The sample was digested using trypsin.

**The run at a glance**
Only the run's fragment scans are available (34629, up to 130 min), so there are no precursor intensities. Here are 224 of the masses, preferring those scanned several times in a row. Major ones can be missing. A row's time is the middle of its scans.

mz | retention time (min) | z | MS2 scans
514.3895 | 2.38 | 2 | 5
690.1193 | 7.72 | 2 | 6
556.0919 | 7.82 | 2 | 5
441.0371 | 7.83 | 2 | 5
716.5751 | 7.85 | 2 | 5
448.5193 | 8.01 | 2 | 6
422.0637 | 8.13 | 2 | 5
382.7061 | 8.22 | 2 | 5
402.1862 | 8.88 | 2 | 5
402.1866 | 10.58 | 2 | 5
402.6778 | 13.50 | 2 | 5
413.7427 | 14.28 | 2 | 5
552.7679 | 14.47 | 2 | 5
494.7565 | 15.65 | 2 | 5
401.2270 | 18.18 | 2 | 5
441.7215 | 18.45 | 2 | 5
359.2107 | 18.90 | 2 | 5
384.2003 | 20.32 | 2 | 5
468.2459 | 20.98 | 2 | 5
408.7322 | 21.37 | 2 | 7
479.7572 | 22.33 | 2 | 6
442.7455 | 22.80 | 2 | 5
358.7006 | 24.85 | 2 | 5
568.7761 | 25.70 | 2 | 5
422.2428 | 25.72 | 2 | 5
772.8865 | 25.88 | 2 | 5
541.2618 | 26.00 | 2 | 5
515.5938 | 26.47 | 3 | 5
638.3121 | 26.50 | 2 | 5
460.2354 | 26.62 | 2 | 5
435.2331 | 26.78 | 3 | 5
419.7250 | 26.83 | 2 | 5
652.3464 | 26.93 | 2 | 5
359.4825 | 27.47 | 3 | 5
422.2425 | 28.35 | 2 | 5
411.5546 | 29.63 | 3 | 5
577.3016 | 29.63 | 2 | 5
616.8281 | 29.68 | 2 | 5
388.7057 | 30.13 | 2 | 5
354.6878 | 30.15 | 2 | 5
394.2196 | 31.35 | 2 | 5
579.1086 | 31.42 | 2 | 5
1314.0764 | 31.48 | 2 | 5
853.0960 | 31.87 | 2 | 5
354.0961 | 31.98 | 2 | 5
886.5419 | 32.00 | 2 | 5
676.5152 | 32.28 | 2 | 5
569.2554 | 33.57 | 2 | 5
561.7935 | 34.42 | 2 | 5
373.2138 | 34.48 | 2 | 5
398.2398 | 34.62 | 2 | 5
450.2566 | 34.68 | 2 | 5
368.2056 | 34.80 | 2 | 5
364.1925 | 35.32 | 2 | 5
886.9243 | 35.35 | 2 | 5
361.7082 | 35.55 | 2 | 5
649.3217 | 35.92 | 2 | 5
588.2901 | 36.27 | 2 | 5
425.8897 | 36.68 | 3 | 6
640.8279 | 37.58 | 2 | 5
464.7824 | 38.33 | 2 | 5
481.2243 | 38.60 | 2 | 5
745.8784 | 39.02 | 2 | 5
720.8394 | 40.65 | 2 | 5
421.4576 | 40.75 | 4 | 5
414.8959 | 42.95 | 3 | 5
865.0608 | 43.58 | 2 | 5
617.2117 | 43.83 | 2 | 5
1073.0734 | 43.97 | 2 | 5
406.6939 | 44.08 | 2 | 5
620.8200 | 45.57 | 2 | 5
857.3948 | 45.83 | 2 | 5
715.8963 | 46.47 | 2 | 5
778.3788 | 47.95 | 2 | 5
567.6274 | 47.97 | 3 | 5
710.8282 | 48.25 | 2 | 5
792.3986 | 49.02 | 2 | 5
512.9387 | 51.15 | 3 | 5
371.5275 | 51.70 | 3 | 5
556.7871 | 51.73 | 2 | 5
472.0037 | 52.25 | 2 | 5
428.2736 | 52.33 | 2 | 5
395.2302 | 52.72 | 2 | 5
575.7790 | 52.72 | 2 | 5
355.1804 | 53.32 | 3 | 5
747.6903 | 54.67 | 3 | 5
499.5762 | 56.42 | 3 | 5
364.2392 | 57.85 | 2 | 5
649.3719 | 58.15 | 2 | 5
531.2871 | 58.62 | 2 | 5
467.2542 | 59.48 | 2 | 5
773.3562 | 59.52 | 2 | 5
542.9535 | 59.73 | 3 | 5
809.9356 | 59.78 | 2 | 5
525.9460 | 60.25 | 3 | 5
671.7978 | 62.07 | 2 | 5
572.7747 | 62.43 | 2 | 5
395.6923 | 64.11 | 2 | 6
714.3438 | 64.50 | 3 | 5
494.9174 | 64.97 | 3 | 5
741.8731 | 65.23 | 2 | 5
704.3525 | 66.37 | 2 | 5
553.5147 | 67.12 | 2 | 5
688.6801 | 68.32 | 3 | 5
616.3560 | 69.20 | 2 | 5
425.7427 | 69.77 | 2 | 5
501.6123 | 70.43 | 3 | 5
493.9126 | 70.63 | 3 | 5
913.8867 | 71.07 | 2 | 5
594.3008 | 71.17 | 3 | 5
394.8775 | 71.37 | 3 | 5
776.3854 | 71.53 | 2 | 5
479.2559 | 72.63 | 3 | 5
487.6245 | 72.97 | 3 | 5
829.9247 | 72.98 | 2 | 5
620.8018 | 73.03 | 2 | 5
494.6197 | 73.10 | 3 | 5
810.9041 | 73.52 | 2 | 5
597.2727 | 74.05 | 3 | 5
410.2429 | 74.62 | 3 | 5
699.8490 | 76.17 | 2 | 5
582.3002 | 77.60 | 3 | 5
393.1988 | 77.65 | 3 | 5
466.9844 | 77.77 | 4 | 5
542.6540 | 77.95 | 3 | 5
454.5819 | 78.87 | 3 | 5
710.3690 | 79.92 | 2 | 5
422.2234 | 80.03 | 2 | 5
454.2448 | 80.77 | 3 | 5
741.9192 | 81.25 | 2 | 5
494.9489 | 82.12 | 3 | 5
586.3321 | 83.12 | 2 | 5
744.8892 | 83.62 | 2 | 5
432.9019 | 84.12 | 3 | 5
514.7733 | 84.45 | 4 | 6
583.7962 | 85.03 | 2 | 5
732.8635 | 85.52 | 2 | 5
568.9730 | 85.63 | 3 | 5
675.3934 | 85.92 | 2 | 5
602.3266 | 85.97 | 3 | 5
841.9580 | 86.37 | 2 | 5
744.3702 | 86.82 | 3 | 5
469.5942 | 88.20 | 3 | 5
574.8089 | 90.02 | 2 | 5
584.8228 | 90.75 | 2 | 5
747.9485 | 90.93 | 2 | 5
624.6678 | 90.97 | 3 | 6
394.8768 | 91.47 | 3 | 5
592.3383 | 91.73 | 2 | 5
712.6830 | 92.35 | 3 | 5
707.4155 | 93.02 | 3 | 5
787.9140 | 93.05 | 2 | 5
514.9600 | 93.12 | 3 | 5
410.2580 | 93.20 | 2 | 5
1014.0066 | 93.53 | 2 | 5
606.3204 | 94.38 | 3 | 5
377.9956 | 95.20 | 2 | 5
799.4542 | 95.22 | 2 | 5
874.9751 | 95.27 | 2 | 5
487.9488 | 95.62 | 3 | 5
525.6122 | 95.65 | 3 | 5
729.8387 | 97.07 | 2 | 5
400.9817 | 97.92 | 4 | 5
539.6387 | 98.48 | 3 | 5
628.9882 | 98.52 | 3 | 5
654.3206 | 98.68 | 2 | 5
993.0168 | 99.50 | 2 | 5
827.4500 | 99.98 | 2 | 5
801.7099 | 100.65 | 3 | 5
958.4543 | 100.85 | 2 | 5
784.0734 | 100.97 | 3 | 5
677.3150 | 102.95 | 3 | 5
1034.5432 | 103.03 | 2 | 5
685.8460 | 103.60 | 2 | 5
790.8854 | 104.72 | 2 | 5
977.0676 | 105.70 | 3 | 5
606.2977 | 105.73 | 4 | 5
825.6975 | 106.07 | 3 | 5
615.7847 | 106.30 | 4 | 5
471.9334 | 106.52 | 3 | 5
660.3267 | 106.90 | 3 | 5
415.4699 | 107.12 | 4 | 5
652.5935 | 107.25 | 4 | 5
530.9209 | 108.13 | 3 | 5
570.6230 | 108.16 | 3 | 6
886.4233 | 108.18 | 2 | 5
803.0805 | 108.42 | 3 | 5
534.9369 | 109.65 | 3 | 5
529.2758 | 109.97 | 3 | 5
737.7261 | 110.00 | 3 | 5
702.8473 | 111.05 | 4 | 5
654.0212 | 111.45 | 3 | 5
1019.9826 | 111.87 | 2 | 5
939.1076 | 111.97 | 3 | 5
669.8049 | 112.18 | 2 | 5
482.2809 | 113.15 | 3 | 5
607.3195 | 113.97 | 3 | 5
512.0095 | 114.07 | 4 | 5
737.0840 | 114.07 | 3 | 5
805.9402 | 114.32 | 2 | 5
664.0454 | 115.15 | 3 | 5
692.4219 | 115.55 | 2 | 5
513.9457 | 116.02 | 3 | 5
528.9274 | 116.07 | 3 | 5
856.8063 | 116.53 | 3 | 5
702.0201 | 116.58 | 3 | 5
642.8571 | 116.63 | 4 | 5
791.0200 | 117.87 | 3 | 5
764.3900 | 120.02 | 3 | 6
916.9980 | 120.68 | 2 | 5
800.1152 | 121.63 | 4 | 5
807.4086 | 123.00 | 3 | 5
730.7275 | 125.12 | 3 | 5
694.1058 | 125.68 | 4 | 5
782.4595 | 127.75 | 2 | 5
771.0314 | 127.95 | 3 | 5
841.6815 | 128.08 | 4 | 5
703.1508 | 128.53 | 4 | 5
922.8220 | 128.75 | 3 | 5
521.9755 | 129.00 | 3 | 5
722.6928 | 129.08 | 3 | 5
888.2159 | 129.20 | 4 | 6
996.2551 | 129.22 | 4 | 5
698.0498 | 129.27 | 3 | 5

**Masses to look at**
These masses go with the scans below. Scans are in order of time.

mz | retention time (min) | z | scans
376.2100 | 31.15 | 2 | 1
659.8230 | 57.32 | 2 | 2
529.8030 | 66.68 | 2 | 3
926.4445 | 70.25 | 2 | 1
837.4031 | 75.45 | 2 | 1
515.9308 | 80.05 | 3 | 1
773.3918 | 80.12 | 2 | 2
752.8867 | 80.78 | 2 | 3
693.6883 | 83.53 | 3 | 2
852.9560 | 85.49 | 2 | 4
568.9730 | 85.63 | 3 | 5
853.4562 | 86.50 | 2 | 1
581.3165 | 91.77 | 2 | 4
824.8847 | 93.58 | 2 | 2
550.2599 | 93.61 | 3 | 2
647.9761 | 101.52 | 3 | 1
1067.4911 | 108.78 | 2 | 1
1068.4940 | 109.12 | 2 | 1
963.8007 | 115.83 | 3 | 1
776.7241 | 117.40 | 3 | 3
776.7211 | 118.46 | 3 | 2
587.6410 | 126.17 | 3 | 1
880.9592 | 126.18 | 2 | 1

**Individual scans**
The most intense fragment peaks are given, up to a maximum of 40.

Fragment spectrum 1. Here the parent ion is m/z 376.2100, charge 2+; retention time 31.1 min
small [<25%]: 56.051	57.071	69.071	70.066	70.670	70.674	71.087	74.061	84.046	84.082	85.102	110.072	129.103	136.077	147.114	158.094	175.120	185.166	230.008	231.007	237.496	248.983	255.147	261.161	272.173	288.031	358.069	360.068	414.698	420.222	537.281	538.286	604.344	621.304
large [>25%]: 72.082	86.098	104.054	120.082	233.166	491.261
Interpretation: FLASTGR - about even
Fragment ions: 74.061 imm(T), 86.098 imm(L/I), 120.082 imm(F), 158.094 y1-NH3, 175.120 y1, 233.166 a2, 261.161 b2, 420.222 y4, 491.261 y5, 604.344 y6

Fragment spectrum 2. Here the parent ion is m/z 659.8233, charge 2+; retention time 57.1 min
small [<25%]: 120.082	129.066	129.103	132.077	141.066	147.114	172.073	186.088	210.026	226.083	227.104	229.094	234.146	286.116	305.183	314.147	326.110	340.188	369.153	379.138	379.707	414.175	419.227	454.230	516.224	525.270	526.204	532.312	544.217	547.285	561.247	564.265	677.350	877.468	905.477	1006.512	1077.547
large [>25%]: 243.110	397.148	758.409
Interpretation: AGGGGNFPEINASK - almost certain
Fragment ions: 120.082 imm(F), 129.066 b2, 129.103 y1-H2O, 147.114 y1, 172.073 int GN, 186.088 b3, 227.104 int PE, 229.094 int GGN, 234.146 y2, 243.110 b4, 286.116 int GGGN, 305.183 y3, 340.188 int PEI, 379.707 y7(2+), 397.148 b6-NH3, 414.175 b6, 419.227 y4, 454.230 int PEIN, 525.270 int PEINA, 532.312 y5, 544.217 b7-NH3, 561.247 b7, 758.409 y7, 905.477 y8
Further peaks fit a co-eluting peptide: NQAESLLNSSEK (2+), giving 314.147 b3, 564.265 y5, 677.350 y6, 877.468 y8, 1006.512 y9, 1077.547 y10

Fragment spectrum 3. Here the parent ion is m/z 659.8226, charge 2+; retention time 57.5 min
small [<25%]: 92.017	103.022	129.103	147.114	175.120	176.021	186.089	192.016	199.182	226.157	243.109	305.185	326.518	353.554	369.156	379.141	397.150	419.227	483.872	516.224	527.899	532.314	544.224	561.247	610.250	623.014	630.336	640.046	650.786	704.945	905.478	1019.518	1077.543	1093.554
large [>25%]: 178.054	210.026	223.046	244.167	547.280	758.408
Same precursor as scan 2 and at about the same time. Recurring here: scan 2's b4, b7, y1, y3, y4, y5, y7 and y8.
Interpretation: AGGGGNFPEINASK - almost certain
Fragment ions: 129.103 y1-H2O, 147.114 y1, 186.089 b3, 243.109 b4, 305.185 y3, 397.150 b6-NH3, 419.227 y4, 532.314 y5, 544.224 b7-NH3, 561.247 b7, 758.408 y7, 905.478 y8, 1019.518 y9

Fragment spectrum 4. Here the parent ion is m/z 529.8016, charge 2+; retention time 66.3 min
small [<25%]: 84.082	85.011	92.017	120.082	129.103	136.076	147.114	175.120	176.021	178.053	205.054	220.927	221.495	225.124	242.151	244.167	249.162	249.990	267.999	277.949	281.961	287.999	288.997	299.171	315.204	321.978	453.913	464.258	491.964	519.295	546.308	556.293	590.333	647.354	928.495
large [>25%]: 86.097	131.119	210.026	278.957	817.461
Interpretation: IQGIGAGFAPK - almost certain
Fragment ions: 84.082 imm(K-NH3), 86.097 imm(L/I), 120.082 imm(F), 129.103 y1-H2O, 147.114 y1, 225.124 b2-NH3, 242.151 b2, 244.167 y2, 299.171 b3, 315.204 y3, 519.295 y5, 590.333 y6, 647.354 y7, 817.461 y9, 928.495 y10-NH3

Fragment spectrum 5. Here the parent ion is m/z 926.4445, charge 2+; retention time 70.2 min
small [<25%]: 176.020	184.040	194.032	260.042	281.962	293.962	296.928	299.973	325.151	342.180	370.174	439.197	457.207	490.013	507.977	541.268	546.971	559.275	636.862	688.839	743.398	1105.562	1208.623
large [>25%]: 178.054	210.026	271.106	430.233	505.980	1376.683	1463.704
Interpretation: GGSSVSPSSTNFAIEPGEK at M+1 - highly likely
Fragment ions: 271.106 b4-H2O, 370.174 b5-H2O, 430.233 y4, 457.207 b6-H2O, 541.268 y5-H2O, 559.275 y5, 688.839 y13(2+), 743.398 y7, 1105.562 y10, 1376.683 y13, 1463.704 y14

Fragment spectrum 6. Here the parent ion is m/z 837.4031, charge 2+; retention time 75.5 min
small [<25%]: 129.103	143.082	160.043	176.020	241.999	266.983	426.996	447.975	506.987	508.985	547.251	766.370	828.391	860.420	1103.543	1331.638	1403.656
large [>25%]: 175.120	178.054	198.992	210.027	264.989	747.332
Interpretation: AAAEDLDKIAEQEDR - almost certain
Fragment ions: 143.082 b2, 175.120 y1, 547.251 y4, 747.332 y6, 766.370 y13(2+), 828.391 parent-H2O(2+), 860.420 y7, 1103.543 y9, 1331.638 y11

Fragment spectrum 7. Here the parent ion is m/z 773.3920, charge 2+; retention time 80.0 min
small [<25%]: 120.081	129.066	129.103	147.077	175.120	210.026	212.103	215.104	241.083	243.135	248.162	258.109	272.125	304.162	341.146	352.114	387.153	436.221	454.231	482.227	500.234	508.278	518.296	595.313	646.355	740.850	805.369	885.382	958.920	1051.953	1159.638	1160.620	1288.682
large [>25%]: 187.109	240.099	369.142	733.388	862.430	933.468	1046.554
Interpretation: EQELLAESQTLER - about even; EQEILAESQTLER - about even
These differ only by I and L, which have the same mass.
Fragment ions, assuming the first: 175.120 y1, 240.099 b2-H2O, 241.083 b2-NH3, 243.135 int EL, 258.109 b2, 304.162 y2, 369.142 b3-H2O, 387.153 b3, 482.227 b4-H2O, 500.234 b4, 518.296 y4, 595.313 b5-H2O, 646.355 y5, 733.388 y6, 862.430 y7, 933.468 y8, 1046.554 y9, 1159.638 y10, 1288.682 y11

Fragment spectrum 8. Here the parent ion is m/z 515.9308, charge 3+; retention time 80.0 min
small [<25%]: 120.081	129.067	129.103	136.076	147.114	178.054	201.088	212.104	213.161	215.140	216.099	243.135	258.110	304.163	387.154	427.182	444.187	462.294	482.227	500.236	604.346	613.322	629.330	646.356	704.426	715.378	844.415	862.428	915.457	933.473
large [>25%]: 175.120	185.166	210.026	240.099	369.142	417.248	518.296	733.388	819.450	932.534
Interpretation: EQELLAESQTLER - about even; EQEILAESQTLER - about even
These differ only by I and L, which have the same mass.
Fragment ions, assuming the first: 175.120 y1, 201.088 int AE, 215.140 int TL, 216.099 int SQ, 240.099 b2-H2O, 243.135 int EL, 258.110 b2, 304.163 y2, 369.142 b3-H2O, 387.154 b3, 417.248 y3, 482.227 b4-H2O, 500.236 b4, 518.296 y4, 613.322 b5, 629.330 y5-NH3, 646.356 y5, 715.378 y6-H2O, 733.388 y6, 844.415 y7-H2O, 862.428 y7, 915.457 y8-H2O, 933.473 y8

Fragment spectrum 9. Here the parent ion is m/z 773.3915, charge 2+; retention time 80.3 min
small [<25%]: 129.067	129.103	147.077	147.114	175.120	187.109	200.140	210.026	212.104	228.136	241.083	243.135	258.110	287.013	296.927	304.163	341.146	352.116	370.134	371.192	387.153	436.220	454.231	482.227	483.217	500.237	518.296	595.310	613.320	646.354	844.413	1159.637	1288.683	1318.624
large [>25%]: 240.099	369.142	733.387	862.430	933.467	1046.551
Interpretation: EQELLAESQTLER - about even; EQEILAESQTLER - about even
These differ only by I and L, which have the same mass.
Fragment ions, assuming the first: 175.120 y1, 240.099 b2-H2O, 241.083 b2-NH3, 243.135 int EL, 258.110 b2, 304.163 y2, 369.142 b3-H2O, 371.192 int QEL, 387.153 b3, 482.227 b4-H2O, 500.237 b4, 518.296 y4, 595.310 b5-H2O, 613.320 b5, 646.354 y5, 733.387 y6, 844.413 y7-H2O, 862.430 y7, 933.467 y8, 1046.551 y9, 1159.637 y10, 1288.683 y11

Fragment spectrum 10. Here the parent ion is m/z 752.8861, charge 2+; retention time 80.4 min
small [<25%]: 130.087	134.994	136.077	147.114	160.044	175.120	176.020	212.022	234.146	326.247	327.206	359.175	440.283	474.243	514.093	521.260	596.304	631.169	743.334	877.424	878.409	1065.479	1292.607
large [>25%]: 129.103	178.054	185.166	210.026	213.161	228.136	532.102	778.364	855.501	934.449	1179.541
Interpretation: IVLNMGVGEATADSK - almost certain
Fragment ions: 129.103 y1-H2O, 130.087 y1-NH3, 147.114 y1, 185.166 a2, 213.161 b2, 228.136 int LN, 234.146 y2, 326.247 b3, 327.206 int VLN, 359.175 int LNM, 440.283 b4, 521.260 y5, 778.364 y8, 877.424 y9, 934.449 y10, 1065.479 y11, 1179.541 y12, 1292.607 y13

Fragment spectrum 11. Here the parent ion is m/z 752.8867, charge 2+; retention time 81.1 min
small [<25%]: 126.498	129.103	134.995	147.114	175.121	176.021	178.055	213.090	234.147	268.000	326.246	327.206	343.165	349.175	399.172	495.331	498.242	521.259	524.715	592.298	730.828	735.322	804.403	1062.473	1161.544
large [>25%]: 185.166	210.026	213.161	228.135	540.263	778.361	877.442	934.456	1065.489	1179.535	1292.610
Same precursor as scan 10. The peaks in common include that scan's y2, y5, y8, y9, y10, y11, y12 and y13.
Interpretation: IVLNMGVGEATADSK - almost certain
Fragment ions: 129.103 y1-H2O, 147.114 y1, 185.166 a2, 213.161 b2, 228.135 int LN, 234.147 y2, 326.246 b3, 327.206 int VLN, 343.165 int GVGE, 349.175 y3, 521.259 y5, 592.298 y6, 778.361 y8, 877.442 y9, 934.456 y10, 1065.489 y11, 1179.535 y12, 1292.610 y13

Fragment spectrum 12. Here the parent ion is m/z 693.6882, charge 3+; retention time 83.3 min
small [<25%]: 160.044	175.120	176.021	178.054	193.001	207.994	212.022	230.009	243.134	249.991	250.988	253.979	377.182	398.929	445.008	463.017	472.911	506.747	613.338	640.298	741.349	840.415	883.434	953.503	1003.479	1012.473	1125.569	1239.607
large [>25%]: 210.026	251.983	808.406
Interpretation: IERDPSNAEILVTESGGYK at M+1 - highly likely
Fragment ions: 243.134 b2, 506.747 b9(2+), 640.298 y6, 741.349 y7, 840.415 y8, 883.434 b8, 953.503 y9, 1012.473 b9, 1125.569 b10

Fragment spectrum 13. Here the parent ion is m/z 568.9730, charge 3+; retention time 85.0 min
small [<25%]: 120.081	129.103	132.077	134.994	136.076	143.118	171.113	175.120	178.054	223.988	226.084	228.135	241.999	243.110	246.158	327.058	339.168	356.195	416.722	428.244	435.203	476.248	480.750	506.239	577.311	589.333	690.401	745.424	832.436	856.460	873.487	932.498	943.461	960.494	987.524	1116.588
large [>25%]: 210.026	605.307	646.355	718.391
Interpretation: RYDAVINQVGITEAR - almost certain
Fragment ions: 136.076 imm(Y), 143.118 int AV-CO, 171.113 int AV, 175.120 y1, 228.135 int IN, 243.110 int NQ, 246.158 y2, 356.195 int INQ, 416.722 b7(2+), 428.244 y8-H2O(2+), 435.203 b3, 476.248 y4, 480.750 b8(2+), 506.239 b4, 577.311 a5, 589.333 y5, 605.307 b5, 646.355 y6, 690.401 a6, 718.391 b6, 745.424 y7, 832.436 b7, 856.460 y8-NH3, 873.487 y8, 932.498 a8, 943.461 b8-NH3, 960.494 b8, 987.524 y9, 1116.588 b10

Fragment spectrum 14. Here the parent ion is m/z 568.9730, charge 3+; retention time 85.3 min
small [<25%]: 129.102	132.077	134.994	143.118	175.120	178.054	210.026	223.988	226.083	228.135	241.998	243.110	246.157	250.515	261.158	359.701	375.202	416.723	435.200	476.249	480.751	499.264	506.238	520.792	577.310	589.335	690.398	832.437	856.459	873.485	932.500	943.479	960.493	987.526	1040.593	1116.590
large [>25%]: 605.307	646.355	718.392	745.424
Same precursor as scan 13 and at about the same time. Shared peaks include scan 13's y1, y2, y4, y5, y6, y7, y8 and y9.
Interpretation: RYDAVINQVGITEAR - almost certain
Fragment ions: 175.120 y1, 228.135 int IN, 243.110 int NQ, 246.157 y2, 359.701 b6(2+), 375.202 y3, 416.723 b7(2+), 435.200 b3, 476.249 y4, 480.751 b8(2+), 506.238 b4, 577.310 a5, 589.335 y5, 605.307 b5, 646.355 y6, 690.398 a6, 718.392 b6, 745.424 y7, 832.437 b7, 856.459 y8-NH3, 873.485 y8, 932.500 a8, 960.493 b8, 987.526 y9, 1116.590 b10

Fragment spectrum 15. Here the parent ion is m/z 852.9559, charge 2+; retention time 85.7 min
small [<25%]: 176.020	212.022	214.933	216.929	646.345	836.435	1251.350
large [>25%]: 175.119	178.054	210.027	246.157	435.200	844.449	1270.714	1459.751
The same neutral mass as scan 13, in a different charge state. Shared peaks include scan 13's b3, y1, y2 and y6.
Interpretation: RYDAVINQVGITEAR - highly likely
Fragment ions: 175.119 y1, 246.157 y2, 435.200 b3, 646.345 y6, 844.449 parent-NH3(2+), 1270.714 y12, 1459.751 b13

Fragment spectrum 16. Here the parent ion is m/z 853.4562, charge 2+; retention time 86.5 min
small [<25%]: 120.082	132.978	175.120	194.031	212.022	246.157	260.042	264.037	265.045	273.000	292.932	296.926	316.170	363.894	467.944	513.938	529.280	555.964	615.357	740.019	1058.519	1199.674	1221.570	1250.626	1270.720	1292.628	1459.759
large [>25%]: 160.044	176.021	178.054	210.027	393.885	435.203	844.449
Interpretation: RYDAVINQVGITEAR at M+1 - more likely than not
Fragment ions: 175.120 y1, 246.157 y2, 435.203 b3, 844.449 parent-NH3(2+), 1199.674 y11, 1270.720 y12, 1459.759 b13

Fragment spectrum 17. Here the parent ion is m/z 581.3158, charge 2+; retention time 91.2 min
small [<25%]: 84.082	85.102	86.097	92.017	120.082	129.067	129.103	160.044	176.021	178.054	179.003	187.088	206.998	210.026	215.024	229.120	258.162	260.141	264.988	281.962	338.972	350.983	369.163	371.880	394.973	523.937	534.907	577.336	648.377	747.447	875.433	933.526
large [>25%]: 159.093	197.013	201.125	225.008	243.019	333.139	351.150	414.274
Interpretation: VEWVAYPGLK - highly likely
Fragment ions: 84.082 imm(K-NH3), 86.097 imm(L/I), 129.103 y1-H2O, 159.093 imm(W), 201.125 a2, 229.120 b2, 414.274 y4, 577.336 y5, 648.377 y6, 747.447 y7, 933.526 y8

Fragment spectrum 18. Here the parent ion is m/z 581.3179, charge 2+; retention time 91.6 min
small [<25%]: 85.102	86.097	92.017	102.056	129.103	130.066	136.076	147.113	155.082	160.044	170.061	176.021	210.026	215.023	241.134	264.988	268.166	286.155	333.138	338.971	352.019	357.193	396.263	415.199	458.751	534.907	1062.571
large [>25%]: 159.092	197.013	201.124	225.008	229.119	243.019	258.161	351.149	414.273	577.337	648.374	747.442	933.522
The same precursor as scan 17 and at about the same time. Recurring here: that scan's b2, y4, y5, y6, y7 and y8.
Interpretation: VEWVAYPGLK - almost certain
Fragment ions: 86.097 imm(L/I), 102.056 imm(E), 129.103 y1-H2O, 136.076 imm(Y), 147.113 y1, 155.082 int PG, 159.092 imm(W), 201.124 a2, 229.119 b2, 258.161 int WV-CO, 268.166 int PGL, 286.155 int WV, 357.193 int WVA, 396.263 y4-H2O, 414.273 y4, 415.199 b3, 458.751 y8-NH3(2+), 577.337 y5, 648.374 y6, 747.442 y7, 933.522 y8, 1062.571 y9

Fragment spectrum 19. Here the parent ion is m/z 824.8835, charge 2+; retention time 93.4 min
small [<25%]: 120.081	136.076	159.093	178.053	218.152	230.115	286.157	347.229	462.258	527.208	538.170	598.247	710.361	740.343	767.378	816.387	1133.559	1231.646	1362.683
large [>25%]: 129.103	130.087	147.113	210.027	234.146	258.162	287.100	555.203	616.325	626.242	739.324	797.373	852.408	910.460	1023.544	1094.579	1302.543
Interpretation: DNGMHALIGYDDLSK - almost certain
Fragment ions: 129.103 y1-H2O, 130.087 y1-NH3, 136.076 imm(Y), 147.113 y1, 234.146 y2, 287.100 b3, 347.229 y3, 462.258 y4, 527.208 a5, 538.170 b5-NH3, 555.203 b5, 598.247 a6, 616.325 y11(2+), 626.242 b6, 710.361 y13(2+), 739.324 b7, 740.343 y6, 767.378 y14(2+), 797.373 y7, 816.387 parent-NH3(2+), 852.408 b8, 910.460 y8, 1023.544 y9, 1094.579 y10, 1231.646 y11, 1302.543 b12, 1362.683 y12

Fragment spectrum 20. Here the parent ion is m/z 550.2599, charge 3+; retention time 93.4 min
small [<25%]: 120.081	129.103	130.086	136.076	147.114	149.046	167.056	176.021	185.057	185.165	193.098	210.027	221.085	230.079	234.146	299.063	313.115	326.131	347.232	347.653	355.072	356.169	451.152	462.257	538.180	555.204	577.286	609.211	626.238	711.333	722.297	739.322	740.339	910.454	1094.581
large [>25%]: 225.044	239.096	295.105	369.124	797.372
The same neutral mass as scan 19, at another charge and at about the same time. Shared peaks include scan 19's b7, y1, y2, y3, y4, y7, y8 and y10.
Interpretation: DNGMHALIGYDDLSK - almost certain
Fragment ions: 129.103 y1-H2O, 130.086 y1-NH3, 136.076 imm(Y), 147.114 y1, 230.079 b2, 234.146 y2, 326.131 int GMH, 347.232 y3, 451.152 int GYDD, 462.257 y4, 538.180 b5-NH3, 555.204 b5, 577.286 y5, 609.211 b6-NH3, 626.238 b6, 722.297 b7-NH3, 739.322 b7, 797.372 y7, 910.454 y8, 1094.581 y10

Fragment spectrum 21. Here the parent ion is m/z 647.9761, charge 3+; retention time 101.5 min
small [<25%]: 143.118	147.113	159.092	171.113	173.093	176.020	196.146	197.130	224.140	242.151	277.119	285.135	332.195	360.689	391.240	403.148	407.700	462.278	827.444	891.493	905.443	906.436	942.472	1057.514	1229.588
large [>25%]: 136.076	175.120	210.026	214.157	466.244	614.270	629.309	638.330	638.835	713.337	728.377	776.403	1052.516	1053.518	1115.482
Interpretation: FHSGNAVTADDVVYSFGR - almost certain
Fragment ions: 136.076 imm(Y), 143.118 int AV-CO, 171.113 int AV, 173.093 int TA, 175.120 y1, 285.135 b2, 403.148 int TADD, 407.700 b8(2+), 466.244 y4, 614.270 b6, 629.309 y5, 713.337 b7, 728.377 y6, 827.444 y7, 942.472 y8, 1057.514 y9, 1115.482 b11, 1229.588 y11

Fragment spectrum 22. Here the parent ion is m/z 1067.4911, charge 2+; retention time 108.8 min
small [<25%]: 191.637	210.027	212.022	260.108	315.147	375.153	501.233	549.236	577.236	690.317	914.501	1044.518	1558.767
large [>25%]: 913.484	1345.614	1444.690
Interpretation: MAGMWIVGEDMPQEQNAVK - highly likely
Fragment ions: 260.108 b3, 375.153 int GMW, 549.236 a5, 577.236 b5, 690.317 b6, 913.484 y8, 1044.518 y9, 1345.614 y12, 1444.690 y13

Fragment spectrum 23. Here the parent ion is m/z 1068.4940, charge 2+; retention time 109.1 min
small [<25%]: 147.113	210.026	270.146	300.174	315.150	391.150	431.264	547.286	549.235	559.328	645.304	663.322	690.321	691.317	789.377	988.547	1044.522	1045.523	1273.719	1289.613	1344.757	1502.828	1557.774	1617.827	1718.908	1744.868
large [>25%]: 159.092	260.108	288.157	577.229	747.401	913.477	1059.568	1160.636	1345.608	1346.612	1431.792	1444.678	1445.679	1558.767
Interpretation: MAGMWIVGEDMPQEQNAVK at M+2 - almost certain
Fragment ions: 147.113 y1, 159.092 imm(W), 260.108 b3, 391.150 b4, 431.264 y4, 549.235 a5, 559.328 y5, 577.229 b5, 690.321 b6, 789.377 b7, 913.477 y8, 1044.522 y9, 1045.523 y9 13C, 1345.608 y12, 1346.612 y12 13C, 1444.678 y13, 1445.679 y13 13C, 1557.774 y14, 1558.767 y14 13C

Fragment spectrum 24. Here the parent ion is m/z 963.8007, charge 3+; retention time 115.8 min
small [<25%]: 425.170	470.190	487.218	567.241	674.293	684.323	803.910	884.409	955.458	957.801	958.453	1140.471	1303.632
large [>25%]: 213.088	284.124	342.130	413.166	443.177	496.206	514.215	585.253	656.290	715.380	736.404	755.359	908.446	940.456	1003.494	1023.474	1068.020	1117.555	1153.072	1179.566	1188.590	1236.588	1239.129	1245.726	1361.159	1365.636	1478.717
Interpretation: APDETAAVEAQAEKIEGGVDGDYEAVVR - almost certain
Fragment ions: 213.088 int PD, 284.124 b3, 342.130 int PDE, 413.166 b4, 443.177 int PDET, 496.206 b5-H2O, 514.215 b5, 567.241 b6-H2O, 585.253 b6, 656.290 b7, 736.404 y6, 755.359 b8, 803.910 y15(2+), 884.409 b9, 908.446 y8, 957.801 parent-H2O(3+), 1003.494 y19(2+), 1023.474 y9, 1068.020 y20(2+), 1117.555 y21(2+), 1153.072 y22(2+), 1179.566 y11, 1188.590 y23(2+), 1236.588 y12, 1303.632 y25(2+), 1361.159 y26(2+), 1365.636 y13, 1478.717 y14

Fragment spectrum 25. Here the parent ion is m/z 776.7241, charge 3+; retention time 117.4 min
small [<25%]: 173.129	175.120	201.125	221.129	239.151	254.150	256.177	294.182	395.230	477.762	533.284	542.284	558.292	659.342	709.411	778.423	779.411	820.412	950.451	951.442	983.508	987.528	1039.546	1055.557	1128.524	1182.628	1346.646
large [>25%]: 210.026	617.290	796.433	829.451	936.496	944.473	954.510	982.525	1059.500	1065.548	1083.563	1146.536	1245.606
Interpretation: VRPGVAESWTVSDDGLTYTFK - almost certain
Fragment ions: 173.129 int TV-CO, 201.125 int TV, 239.151 b2-NH3, 254.150 int PGV, 256.177 b2, 294.182 y2, 395.230 y3, 533.284 b10-H2O(2+), 542.284 b10(2+), 558.292 y4, 659.342 y5, 709.411 b7, 778.423 b8-H2O, 779.411 b8-NH3, 796.433 b8, 829.451 y7, 944.473 y8, 951.442 y17-NH3(2+), 982.525 b9, 1059.500 y9, 1065.548 b10-H2O, 1083.563 b10, 1128.524 y10-H2O, 1146.536 y10, 1182.628 b11, 1245.606 y11, 1346.646 y12

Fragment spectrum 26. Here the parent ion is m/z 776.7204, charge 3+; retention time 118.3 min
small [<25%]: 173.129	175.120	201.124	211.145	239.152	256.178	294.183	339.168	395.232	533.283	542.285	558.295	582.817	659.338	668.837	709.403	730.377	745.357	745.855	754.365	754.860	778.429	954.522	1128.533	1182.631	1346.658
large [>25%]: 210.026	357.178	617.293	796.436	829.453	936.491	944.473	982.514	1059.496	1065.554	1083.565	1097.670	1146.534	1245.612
Same precursor as scan 25. Recurring here: scan 25's y4, y5, y7, y8, y9, y10, y11 and y12.
Interpretation: VRPGVAESWTVSDDGLTYTFK - almost certain
Fragment ions: 173.129 int TV-CO, 201.124 int TV, 239.152 b2-NH3, 256.178 b2, 294.183 y2, 357.178 int GVAE, 395.232 y3, 533.283 b10-H2O(2+), 542.285 b10(2+), 558.295 y4, 582.817 b11-H2O(2+), 659.338 y5, 709.403 b7, 778.429 b8-H2O, 796.436 b8, 829.453 y7, 944.473 y8, 954.522 a9, 982.514 b9, 1059.496 y9, 1065.554 b10-H2O, 1083.565 b10, 1128.533 y10-H2O, 1146.534 y10, 1182.631 b11, 1245.612 y11, 1346.658 y12

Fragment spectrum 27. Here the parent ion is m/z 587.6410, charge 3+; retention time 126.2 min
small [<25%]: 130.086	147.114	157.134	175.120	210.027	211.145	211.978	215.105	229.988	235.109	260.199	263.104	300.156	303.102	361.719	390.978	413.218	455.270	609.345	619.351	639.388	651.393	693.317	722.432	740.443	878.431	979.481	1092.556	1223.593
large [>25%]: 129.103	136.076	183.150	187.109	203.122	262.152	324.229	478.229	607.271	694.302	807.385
Interpretation: DVPILMLTALSETDSR - almost certain
Fragment ions: 175.120 y1, 183.150 int PI-CO, 187.109 a2, 211.145 int PI, 215.105 b2, 262.152 y2, 324.229 int PIL, 455.270 int PILM, 478.229 y4, 607.271 y5, 694.302 y6, 807.385 y7, 878.431 y8, 979.481 y9, 1092.556 y10, 1223.593 y11

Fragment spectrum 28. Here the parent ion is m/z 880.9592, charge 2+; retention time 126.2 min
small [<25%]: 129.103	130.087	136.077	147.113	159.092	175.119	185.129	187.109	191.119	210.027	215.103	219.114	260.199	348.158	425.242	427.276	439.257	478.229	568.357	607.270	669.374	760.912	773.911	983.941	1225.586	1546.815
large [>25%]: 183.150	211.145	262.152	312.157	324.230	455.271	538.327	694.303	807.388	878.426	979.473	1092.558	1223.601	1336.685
The same neutral mass as scan 27, at another charge and at about the same time. Shared peaks include scan 27's y4, y5, y6, y7, y8, y9, y10 and y11.
Interpretation: DVPILMLTALSETDSR - almost certain
Fragment ions: 175.119 y1, 183.150 int PI-CO, 185.129 int AL, 187.109 a2, 211.145 int PI, 215.103 b2, 262.152 y2, 312.157 b3, 324.230 int PIL, 425.242 b4, 455.271 int PILM, 478.229 y4, 538.327 b5, 568.357 int PILML, 607.270 y5, 669.374 b6, 694.303 y6, 773.911 y14(2+), 807.388 y7, 878.426 y8, 979.473 y9, 1092.558 y10, 1223.601 y11, 1336.685 y12, 1546.815 y14

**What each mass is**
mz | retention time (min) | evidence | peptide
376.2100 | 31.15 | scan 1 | FLASTGR (uncertain)
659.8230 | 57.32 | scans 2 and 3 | AGGGGNFPEINASK
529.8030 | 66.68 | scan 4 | IQGIGAGFAPK
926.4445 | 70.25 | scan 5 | GGSSVSPSSTNFAIEPGEK at M+1
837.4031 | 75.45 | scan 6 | AAAEDLDKIAEQEDR
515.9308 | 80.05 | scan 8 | EQELLAESQTLER (I or L uncertain)
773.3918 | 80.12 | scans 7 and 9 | EQELLAESQTLER (I or L uncertain)
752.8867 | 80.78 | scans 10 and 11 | IVLNMGVGEATADSK
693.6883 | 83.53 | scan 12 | IERDPSNAEILVTESGGYK at M+1
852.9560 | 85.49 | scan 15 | RYDAVINQVGITEAR
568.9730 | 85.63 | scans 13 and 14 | RYDAVINQVGITEAR
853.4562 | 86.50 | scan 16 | RYDAVINQVGITEAR at M+1 (uncertain)
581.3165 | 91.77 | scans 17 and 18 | VEWVAYPGLK
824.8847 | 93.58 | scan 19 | DNGMHALIGYDDLSK
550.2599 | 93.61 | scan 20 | DNGMHALIGYDDLSK
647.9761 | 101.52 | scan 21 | FHSGNAVTADDVVYSFGR
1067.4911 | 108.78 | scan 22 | MAGMWIVGEDMPQEQNAVK
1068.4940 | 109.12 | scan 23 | MAGMWIVGEDMPQEQNAVK at M+2
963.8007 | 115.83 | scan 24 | APDETAAVEAQAEKIEGGVDGDYEAVVR
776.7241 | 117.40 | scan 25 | VRPGVAESWTVSDDGLTYTFK
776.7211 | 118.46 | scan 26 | VRPGVAESWTVSDDGLTYTFK
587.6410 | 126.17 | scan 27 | DVPILMLTALSETDSR
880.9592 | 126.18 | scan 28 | DVPILMLTALSETDSR